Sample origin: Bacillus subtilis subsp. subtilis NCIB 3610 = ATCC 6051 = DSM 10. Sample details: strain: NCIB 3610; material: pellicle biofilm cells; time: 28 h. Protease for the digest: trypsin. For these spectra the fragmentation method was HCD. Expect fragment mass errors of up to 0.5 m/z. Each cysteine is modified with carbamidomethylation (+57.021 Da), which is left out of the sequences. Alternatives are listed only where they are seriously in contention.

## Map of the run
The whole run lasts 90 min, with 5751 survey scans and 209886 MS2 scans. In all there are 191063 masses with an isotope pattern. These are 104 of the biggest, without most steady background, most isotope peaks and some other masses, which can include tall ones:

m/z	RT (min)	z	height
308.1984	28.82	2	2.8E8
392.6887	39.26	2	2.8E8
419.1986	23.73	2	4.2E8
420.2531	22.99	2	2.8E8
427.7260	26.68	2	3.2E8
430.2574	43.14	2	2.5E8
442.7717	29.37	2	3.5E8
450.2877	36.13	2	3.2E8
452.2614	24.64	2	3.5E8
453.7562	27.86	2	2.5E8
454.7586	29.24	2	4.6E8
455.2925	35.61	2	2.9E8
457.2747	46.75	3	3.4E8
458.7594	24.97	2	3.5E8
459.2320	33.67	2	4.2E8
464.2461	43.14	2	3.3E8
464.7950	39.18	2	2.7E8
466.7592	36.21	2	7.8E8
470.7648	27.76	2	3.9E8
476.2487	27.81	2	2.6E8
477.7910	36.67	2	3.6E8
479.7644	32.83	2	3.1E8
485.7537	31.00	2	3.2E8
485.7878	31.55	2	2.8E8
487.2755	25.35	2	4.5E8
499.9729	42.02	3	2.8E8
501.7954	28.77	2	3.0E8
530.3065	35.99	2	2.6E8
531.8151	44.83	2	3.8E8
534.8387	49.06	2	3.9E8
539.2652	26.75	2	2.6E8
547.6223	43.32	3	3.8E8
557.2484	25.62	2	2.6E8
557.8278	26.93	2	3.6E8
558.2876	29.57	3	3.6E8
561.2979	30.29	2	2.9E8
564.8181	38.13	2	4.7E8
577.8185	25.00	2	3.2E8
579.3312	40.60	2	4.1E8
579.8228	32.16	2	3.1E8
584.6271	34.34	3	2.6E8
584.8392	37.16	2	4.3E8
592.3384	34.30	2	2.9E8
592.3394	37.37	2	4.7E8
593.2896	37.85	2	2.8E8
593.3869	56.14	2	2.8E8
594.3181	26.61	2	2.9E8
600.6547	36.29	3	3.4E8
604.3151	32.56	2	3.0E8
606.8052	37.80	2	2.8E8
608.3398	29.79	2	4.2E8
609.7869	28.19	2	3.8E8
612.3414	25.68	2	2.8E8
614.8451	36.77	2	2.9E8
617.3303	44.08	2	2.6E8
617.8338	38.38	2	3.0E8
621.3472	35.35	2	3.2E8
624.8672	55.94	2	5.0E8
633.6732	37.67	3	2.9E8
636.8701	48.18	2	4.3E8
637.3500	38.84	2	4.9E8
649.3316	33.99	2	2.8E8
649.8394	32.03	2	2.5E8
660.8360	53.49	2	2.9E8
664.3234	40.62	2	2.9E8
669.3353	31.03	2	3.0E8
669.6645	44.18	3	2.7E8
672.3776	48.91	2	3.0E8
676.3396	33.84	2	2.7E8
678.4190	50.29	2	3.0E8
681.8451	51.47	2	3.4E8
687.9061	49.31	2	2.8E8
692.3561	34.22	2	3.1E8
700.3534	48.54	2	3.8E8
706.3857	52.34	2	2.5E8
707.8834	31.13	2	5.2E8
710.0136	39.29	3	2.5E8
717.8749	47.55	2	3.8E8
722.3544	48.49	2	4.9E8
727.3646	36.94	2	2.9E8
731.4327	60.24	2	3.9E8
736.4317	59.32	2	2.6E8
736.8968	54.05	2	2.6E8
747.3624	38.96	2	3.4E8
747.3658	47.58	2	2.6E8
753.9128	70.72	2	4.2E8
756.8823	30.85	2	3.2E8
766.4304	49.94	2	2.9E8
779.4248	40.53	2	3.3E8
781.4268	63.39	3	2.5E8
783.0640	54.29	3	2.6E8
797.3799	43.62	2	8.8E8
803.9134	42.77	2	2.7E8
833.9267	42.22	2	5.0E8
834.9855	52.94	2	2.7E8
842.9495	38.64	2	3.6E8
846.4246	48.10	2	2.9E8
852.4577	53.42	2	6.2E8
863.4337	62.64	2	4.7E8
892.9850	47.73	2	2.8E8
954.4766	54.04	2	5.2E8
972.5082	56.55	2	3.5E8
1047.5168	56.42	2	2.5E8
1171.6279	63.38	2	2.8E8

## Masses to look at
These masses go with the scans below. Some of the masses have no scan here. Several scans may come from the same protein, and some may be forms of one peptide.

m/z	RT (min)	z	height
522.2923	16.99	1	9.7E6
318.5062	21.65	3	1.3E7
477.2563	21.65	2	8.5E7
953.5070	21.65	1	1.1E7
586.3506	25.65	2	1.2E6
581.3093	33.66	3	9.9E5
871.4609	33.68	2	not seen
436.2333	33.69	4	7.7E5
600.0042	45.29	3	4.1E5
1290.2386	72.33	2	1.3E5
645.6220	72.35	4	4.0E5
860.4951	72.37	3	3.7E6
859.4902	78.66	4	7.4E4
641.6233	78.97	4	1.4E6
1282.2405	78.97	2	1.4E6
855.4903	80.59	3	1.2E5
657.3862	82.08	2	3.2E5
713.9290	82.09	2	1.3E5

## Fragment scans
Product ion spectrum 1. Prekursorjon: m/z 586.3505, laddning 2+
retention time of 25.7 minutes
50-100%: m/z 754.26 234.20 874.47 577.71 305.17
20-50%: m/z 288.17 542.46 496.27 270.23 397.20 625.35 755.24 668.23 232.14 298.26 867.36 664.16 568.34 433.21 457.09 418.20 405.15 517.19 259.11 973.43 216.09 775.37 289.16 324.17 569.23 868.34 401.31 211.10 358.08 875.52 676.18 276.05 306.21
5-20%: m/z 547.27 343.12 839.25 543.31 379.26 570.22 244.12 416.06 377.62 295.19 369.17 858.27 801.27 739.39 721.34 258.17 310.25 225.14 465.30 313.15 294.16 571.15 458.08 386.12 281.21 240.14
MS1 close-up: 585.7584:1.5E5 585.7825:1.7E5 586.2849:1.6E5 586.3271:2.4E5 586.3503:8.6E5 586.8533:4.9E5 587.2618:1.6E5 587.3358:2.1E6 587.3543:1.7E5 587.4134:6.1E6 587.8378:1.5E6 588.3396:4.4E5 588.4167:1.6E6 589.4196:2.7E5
Peptide: K[Butyryl]VVVEEIASK
Probability: 0.90
Peak labels:
y2-H2O 216.09
y2 234.20
a2 270.23
b2-NH3 281.21
b2 298.26
y3 305.17
a3 369.17
b3-H2O or y7-H2O++ 379.26
b3 397.20
y4 418.20
b4 496.27
y5 547.27
b5 625.35
y6 676.18
b6 754.26
b6 iso1 755.24
y7 775.37
b7 867.36
b7 iso1 868.34
y8 874.47
y8 iso1 875.52
y9 973.43

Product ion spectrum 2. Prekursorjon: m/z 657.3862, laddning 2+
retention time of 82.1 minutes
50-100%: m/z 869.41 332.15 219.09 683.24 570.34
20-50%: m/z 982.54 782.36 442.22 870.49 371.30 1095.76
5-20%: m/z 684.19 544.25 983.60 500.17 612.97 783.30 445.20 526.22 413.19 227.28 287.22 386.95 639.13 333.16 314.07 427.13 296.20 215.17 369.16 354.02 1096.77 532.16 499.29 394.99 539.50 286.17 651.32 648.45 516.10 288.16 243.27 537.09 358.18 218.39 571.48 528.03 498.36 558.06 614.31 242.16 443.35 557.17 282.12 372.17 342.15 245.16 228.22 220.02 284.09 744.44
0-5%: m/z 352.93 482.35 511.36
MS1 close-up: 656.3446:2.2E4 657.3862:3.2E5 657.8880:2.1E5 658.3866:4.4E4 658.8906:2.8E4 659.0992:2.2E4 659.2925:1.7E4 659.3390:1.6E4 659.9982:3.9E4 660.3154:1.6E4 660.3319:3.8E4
Peptide: SMLLSVLQAPVR
Probability: 0.99
Peak labels:
b2 219.09
b3-H2O 314.07
b3 332.15
y6++ 342.15
y3 371.30
y3 iso1 372.17
b4-H2O 427.13
y4 442.22
y4 iso1 443.35
b4 445.20
b5 532.16
y5 570.34
y5 iso1 571.48
precursor-H2O++ 648.45
y6 683.24
y6 iso1 684.19
b7 744.44
y7 782.36
y7 iso1 783.30
y8 869.41
y8 iso1 870.49
y9 982.54
y9 iso1 983.60
y10 1095.76
y10 iso1 1096.77

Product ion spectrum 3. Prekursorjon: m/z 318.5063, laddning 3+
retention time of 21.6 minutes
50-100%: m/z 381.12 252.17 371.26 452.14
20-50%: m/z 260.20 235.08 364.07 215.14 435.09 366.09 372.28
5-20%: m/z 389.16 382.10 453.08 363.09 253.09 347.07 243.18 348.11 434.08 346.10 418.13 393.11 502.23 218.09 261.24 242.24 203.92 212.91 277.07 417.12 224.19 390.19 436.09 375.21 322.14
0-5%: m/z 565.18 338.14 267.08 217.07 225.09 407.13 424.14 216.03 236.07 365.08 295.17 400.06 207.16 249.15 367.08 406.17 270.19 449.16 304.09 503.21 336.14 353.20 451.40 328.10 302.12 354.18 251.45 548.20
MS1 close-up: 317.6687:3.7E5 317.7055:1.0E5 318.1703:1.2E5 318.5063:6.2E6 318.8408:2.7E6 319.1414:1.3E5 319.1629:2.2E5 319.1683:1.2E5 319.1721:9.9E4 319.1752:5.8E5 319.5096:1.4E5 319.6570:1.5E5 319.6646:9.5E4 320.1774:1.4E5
Peptide: NHEALEIK
Probability: 0.99
Peak labels:
b2-NH3 235.08
y2 260.20
b3-H2O 363.09
b3-NH3 364.07
b3-NH3 iso1 365.08
b3 381.12
b3 iso1 382.10
y3 389.16
y3 iso1 390.19
b4 452.14
b4 iso1 453.08
y4 502.23
b5 565.18

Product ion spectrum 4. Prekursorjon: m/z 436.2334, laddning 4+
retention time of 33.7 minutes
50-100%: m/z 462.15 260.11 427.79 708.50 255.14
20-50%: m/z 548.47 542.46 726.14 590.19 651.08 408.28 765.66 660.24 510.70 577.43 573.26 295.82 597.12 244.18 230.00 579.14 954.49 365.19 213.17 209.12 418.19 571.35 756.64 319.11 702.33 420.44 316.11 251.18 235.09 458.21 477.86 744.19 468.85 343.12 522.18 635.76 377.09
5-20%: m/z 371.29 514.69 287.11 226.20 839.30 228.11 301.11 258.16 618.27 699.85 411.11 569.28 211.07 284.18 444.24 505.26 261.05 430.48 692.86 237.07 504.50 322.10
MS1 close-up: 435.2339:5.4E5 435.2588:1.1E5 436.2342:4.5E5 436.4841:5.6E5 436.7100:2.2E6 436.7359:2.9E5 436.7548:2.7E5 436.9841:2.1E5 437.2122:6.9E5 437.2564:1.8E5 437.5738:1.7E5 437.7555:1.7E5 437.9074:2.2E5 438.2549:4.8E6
Peptide: VLNDFAKN[Deamidated]HEALEIK
Probability: 0.95
Peak labels:
b2 213.17
y2 260.11
y5++ 287.11
y7++ 420.44
y8++ 477.86
y13+++ 510.70
y14+++ 548.47
y5 573.26
y10++ 577.43
y11++ 651.08
b6 660.24
y6 702.33
y12++ 708.50
y13++ 765.66
y7 839.30
y8 954.49

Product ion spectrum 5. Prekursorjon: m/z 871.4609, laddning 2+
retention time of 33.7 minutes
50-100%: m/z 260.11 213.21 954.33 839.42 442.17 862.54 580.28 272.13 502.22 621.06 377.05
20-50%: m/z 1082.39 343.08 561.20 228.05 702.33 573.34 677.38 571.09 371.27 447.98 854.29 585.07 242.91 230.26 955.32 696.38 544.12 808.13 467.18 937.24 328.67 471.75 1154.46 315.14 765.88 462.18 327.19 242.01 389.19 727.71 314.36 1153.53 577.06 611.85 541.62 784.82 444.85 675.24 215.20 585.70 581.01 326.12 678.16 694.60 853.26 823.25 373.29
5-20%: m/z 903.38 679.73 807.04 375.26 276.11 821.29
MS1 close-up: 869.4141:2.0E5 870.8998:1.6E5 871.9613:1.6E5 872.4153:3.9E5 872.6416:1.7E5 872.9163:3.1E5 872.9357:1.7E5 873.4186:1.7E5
The same neutral mass as scan 4, at another charge and at about the same time. The peaks in common include that scan's b2, y2, y5, y6, y7 and y8.
Peptide: VLNDFAKN[Deamidated]HEALEIK
Probability: 0.99
Peak labels:
b2 213.21
y2 260.11
b3 327.19
y3 389.19
b4 442.17
y4 502.22
a5 561.20
y5 573.34
b12++ 677.38
y6 702.33
y7 839.42
precursor-H2O++ 862.54
b8 903.38
y8 954.33
y8 iso1 955.32
y9 1082.39
y10 1153.53

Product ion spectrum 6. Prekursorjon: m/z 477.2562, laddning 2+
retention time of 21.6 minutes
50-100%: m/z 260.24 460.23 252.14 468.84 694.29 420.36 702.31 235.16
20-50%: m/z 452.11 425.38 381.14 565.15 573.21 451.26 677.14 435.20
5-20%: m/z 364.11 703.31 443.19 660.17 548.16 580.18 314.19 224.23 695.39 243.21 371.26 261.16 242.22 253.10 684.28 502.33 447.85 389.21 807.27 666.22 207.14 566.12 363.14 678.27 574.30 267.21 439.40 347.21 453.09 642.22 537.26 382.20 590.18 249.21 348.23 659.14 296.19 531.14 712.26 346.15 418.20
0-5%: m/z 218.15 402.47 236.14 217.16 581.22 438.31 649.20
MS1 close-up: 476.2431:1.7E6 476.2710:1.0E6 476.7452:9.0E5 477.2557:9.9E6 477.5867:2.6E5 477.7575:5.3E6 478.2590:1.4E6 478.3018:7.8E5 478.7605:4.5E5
The same neutral mass as scan 3, in a different charge state and at about the same time. The peaks in common include that scan's b3, b4, b5, y2, y3 and y4.
Peptide: NHEALEIK
Probability: 0.99
Peak labels:
a2 224.23
y2-H2O 242.22
b2 252.14
y2 260.24
b3-H2O 363.14
b3-NH3 364.11
y3-H2O 371.26
b3 381.14
b3 iso1 382.20
y3 389.21
y7++ 420.36
b4-NH3 435.20
b4 452.11
b4 iso1 453.09
y4 502.33
a5 537.26
b5-NH3 548.16
b5 565.15
b5 iso1 566.12
y5 573.21
y5 iso1 574.30
b6-NH3 677.14
b6-NH3 iso1 678.27
y6-H2O 684.28
b6 694.29
b6 iso1 695.39
y6 702.31
y6 iso1 703.31
b7 807.27

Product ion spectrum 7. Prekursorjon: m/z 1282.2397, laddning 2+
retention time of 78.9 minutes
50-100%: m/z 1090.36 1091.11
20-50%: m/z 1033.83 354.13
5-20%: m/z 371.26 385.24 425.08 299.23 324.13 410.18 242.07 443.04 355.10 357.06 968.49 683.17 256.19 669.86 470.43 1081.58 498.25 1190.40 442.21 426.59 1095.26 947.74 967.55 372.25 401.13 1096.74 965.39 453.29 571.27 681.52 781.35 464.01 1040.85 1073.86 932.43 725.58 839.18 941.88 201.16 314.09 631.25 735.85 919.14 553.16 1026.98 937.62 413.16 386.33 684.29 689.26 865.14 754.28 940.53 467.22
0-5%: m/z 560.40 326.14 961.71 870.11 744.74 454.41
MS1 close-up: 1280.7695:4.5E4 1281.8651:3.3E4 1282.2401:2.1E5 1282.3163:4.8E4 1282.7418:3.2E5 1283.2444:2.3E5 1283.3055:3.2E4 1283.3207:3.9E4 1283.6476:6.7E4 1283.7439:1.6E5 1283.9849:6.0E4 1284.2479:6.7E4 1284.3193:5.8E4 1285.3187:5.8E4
Against scan 2, this peptide measures about 1249.71 Da heavier. The peaks in common include that scan's y3, y4 and y6.
Peptide: ALAELPSREGLLSMLLSVLQAPVR
Probability: 0.90
Peak labels:
b3 256.19
y3-NH3 354.13
a4 357.06
y3 371.26
b4 385.24
b4 iso1 386.33
y4-NH3 425.08
y4 442.21
a5 470.43
b5 498.25
y6 683.17
y6 iso1 684.29
b9 967.55
y19++ 1033.83
y20++ 1090.36
y22++ 1190.40

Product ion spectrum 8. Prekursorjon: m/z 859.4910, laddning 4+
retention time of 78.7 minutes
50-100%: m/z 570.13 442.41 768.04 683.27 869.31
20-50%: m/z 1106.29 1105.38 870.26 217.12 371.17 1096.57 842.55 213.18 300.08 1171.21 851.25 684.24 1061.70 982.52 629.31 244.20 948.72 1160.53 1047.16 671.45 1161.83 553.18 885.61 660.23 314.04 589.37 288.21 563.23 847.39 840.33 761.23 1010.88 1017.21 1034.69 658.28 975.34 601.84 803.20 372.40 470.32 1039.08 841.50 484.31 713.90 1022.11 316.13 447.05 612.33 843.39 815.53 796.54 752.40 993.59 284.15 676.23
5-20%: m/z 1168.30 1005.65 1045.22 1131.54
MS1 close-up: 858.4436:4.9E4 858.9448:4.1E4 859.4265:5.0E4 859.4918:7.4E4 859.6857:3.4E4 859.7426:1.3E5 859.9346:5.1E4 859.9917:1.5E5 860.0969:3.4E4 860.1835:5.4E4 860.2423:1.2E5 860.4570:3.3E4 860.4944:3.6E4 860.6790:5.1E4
Compared with scan 7, this peptide measures about 871.47 Da heavier. Recurring here: that scan's y3, y4 and y6.
Peptide: VSTVEEVKALAELPSREGLLSMLLSVLQAPVR
Probability: 0.90
Peak labels:
b3 288.21
y3 371.17
y4 442.41
y5-NH3 553.18
y5 570.13
y6 683.27
y13++ 713.90
y8 869.31
b18++ 948.72
y9 982.52
b20++ 1061.70
b21++ 1105.38

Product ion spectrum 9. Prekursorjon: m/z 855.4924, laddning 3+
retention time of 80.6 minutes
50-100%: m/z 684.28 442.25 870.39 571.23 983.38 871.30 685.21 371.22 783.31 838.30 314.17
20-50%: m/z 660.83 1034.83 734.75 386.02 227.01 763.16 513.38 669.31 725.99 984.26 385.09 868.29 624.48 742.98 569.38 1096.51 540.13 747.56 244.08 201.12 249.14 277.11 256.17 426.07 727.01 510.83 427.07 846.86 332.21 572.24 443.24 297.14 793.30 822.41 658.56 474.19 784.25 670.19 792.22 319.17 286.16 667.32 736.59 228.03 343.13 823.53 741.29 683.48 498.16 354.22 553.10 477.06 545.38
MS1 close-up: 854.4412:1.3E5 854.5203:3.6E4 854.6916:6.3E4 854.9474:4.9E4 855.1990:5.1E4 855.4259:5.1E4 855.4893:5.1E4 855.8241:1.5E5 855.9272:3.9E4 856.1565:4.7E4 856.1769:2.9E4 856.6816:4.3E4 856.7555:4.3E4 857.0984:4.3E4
Compared with scan 7, this peptide measures about 0.99 Da heavier. Shared peaks include that scan's b4, b5, y3 and y4.
Peptide: ALAELPSREGLLSMLLSVLQ[Deamidated]APVR
Probability: 0.95
Peak labels:
b3 or y2-H2O 256.17
y5++ 286.16
y3 371.22
b4 385.09
y4 442.25
y4 iso1 443.24
b5 498.16
b11++ 569.38
y5 571.23
y5 iso1 572.24
y6-NH3 667.32
b13++ 669.31
y6 684.28
y6 iso1 685.21
b14++ 734.75
y7 783.31
y7 iso1 784.25
b8 838.30
y8 870.39
y9 983.38
y9 iso1 984.26
y10 1096.51

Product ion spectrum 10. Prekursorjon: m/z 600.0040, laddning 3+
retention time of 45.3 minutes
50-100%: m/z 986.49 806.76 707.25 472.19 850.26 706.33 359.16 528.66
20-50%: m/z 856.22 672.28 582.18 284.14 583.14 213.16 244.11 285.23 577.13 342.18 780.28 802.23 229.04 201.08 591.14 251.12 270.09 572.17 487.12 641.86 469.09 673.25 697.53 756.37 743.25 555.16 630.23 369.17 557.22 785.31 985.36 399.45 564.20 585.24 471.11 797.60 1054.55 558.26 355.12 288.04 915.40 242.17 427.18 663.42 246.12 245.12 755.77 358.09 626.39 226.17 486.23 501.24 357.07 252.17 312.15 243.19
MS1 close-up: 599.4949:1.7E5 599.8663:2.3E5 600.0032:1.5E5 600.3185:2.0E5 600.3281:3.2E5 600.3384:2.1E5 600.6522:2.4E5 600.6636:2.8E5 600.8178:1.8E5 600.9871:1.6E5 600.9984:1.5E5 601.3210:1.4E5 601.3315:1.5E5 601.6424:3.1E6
Peptide: VSTVEEVK[Butyryl]ALAELPSR
Probability: 0.30
Could also be: none of these 0.70
Peak labels:
b3 288.04
y3 359.16
b4-H2O 369.17
y4 472.19
b10++ 564.20
y10++ 577.13
y11++ 641.86
y6 672.28
y12-H2O++ 697.53
y12++ 706.33
y13++ 756.37
y7 785.31
y14-H2O++ 797.60
y14++ 806.76
y15++ 850.26
y8 856.22
y9 1054.55

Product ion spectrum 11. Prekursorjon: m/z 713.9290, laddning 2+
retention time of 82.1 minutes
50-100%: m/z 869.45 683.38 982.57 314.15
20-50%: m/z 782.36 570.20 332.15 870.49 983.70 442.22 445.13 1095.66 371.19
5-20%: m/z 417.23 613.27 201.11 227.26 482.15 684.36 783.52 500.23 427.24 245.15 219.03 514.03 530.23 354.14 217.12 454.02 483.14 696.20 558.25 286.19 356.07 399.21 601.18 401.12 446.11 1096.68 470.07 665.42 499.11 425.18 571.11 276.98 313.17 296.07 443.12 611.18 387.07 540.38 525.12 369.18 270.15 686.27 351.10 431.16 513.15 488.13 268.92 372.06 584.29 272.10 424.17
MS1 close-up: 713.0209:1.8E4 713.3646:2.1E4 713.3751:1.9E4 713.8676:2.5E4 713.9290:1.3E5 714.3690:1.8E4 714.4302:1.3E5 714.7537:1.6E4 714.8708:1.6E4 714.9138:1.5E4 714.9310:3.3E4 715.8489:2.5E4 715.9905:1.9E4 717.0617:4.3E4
Against scan 2, the neutral mass is about 113.09 Da heavier. The peaks in common include scan 2's y3, y4, y5, y6, y7, y8, y9 and y10. Moved by the same mass: scan 2's b2 to 332.15 (b3 here), b3 to 445.13 (b4 here), b4 to 558.25 (b5 here).
Peptide: LSMLLSVLQAPVR
Probability: 0.99
Peak labels:
b2 201.11
b3-H2O 314.15
b3 332.15
y3-NH3 354.14
y3 371.19
y3 iso1 372.06
a4 417.23
y4-H2O 424.17
y4-NH3 425.18
b4-H2O 427.24
y4 442.22
y4 iso1 443.12
b4 445.13
b4 iso1 446.11
a5 530.23
b5-H2O 540.38
b5 558.25
y5 570.20
y5 iso1 571.11
y6-H2O 665.42
y6 683.38
y6 iso1 684.36
y7 782.36
y7 iso1 783.52
y8 869.45
y8 iso1 870.49
y9 982.57
y9 iso1 983.70
y10 1095.66
y10 iso1 1096.68

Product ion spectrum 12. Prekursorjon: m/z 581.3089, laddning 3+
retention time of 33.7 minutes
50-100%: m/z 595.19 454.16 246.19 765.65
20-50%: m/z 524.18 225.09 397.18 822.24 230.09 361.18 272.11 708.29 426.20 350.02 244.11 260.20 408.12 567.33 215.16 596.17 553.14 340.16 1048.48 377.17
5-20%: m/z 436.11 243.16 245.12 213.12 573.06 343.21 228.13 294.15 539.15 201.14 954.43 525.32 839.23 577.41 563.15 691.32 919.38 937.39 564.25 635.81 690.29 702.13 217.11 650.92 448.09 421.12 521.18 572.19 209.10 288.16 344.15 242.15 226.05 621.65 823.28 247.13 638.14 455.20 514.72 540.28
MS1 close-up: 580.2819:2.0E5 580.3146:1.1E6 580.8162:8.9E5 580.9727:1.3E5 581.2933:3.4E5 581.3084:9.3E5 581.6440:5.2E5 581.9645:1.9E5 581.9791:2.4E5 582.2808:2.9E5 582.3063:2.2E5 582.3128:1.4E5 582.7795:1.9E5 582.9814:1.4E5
The same neutral mass as scan 4, at another charge and at about the same time. Recurring here: scan 4's b2, y2, y8, y10++, y11++, y12++ and y13++.
Peptide: VLNDFAKN[Deamidated]HEALEIK
Probability: 0.95
Peak labels:
b2 213.12
y2-H2O 242.15
y2 260.20
b5-NH3 572.19
y10++ 577.41
y11++ 650.92
y12++ 708.29
y13++ 765.65
y14++ 822.24
y8 954.43

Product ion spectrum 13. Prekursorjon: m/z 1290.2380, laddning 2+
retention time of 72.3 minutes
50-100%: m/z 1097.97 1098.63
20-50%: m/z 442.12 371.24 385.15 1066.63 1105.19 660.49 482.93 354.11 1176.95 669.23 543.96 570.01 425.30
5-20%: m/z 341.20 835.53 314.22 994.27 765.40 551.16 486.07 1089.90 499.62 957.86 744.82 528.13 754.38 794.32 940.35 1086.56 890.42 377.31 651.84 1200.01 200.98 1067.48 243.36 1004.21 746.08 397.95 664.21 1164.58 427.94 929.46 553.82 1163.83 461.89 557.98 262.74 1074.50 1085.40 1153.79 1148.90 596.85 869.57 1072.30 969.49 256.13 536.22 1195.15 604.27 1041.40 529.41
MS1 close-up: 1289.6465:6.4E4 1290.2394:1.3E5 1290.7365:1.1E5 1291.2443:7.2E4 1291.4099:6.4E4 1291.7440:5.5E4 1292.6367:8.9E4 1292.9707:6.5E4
Compared with scan 7, this peptide measures about 16.00 Da heavier. The peaks in common include that scan's b3, b4, y3 and y4. Shifted by that mass, divided by the ion's charge: that scan's y20++ to 1097.97.
Peptide: ALAELPSREGLLSM[Oxidation]LLSVLQAPVR
Probability: 0.90
Peak labels:
b3 256.13
y3-NH3 354.11
y3 371.24
b4 385.15
y4 442.12
b7-H2O 664.21
y7-NH3 765.40
y8 869.57
y20++ 1097.97

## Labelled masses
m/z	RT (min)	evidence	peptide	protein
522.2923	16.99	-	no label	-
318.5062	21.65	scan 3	NHEALEIK	rplJ
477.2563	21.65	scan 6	NHEALEIK	rplJ
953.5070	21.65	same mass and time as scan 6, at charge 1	NHEALEIK	rplJ
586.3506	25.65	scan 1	K[Butyryl]VVVEEIASK	rplJ
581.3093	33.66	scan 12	VLNDFAKN[Deamidated]HEALEIK	rplJ
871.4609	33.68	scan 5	VLNDFAKN[Deamidated]HEALEIK	rplJ
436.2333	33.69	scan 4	VLNDFAKN[Deamidated]HEALEIK	rplJ
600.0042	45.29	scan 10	VSTVEEVK[Butyryl]ALAELPSR (only a guess)	rplJ, if the peptide is right
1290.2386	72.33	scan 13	ALAELPSREGLLSM[Oxidation]LLSVLQAPVR	rplJ
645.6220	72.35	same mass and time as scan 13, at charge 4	ALAELPSREGLLSM[Oxidation]LLSVLQAPVR	rplJ
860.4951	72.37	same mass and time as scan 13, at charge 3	ALAELPSREGLLSM[Oxidation]LLSVLQAPVR	rplJ
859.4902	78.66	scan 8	VSTVEEVKALAELPSREGLLSMLLSVLQAPVR	rplJ
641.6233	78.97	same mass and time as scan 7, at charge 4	ALAELPSREGLLSMLLSVLQAPVR	rplJ
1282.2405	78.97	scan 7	ALAELPSREGLLSMLLSVLQAPVR	rplJ
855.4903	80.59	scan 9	ALAELPSREGLLSMLLSVLQ[Deamidated]APVR	rplJ
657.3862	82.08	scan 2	SMLLSVLQAPVR	rplJ
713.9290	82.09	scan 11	LSMLLSVLQAPVR	rplJ

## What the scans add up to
- Scans 1, 2, 3, 4, 5, 6, 7, 8, 9, 11, 12 and 13: 7 peptides of Large ribosomal subunit protein uL10 (rplJ, P42923). These scans cover residues 9-18, 95-109 and 117-148 of its 166 residues. Scan 10 may belong here too.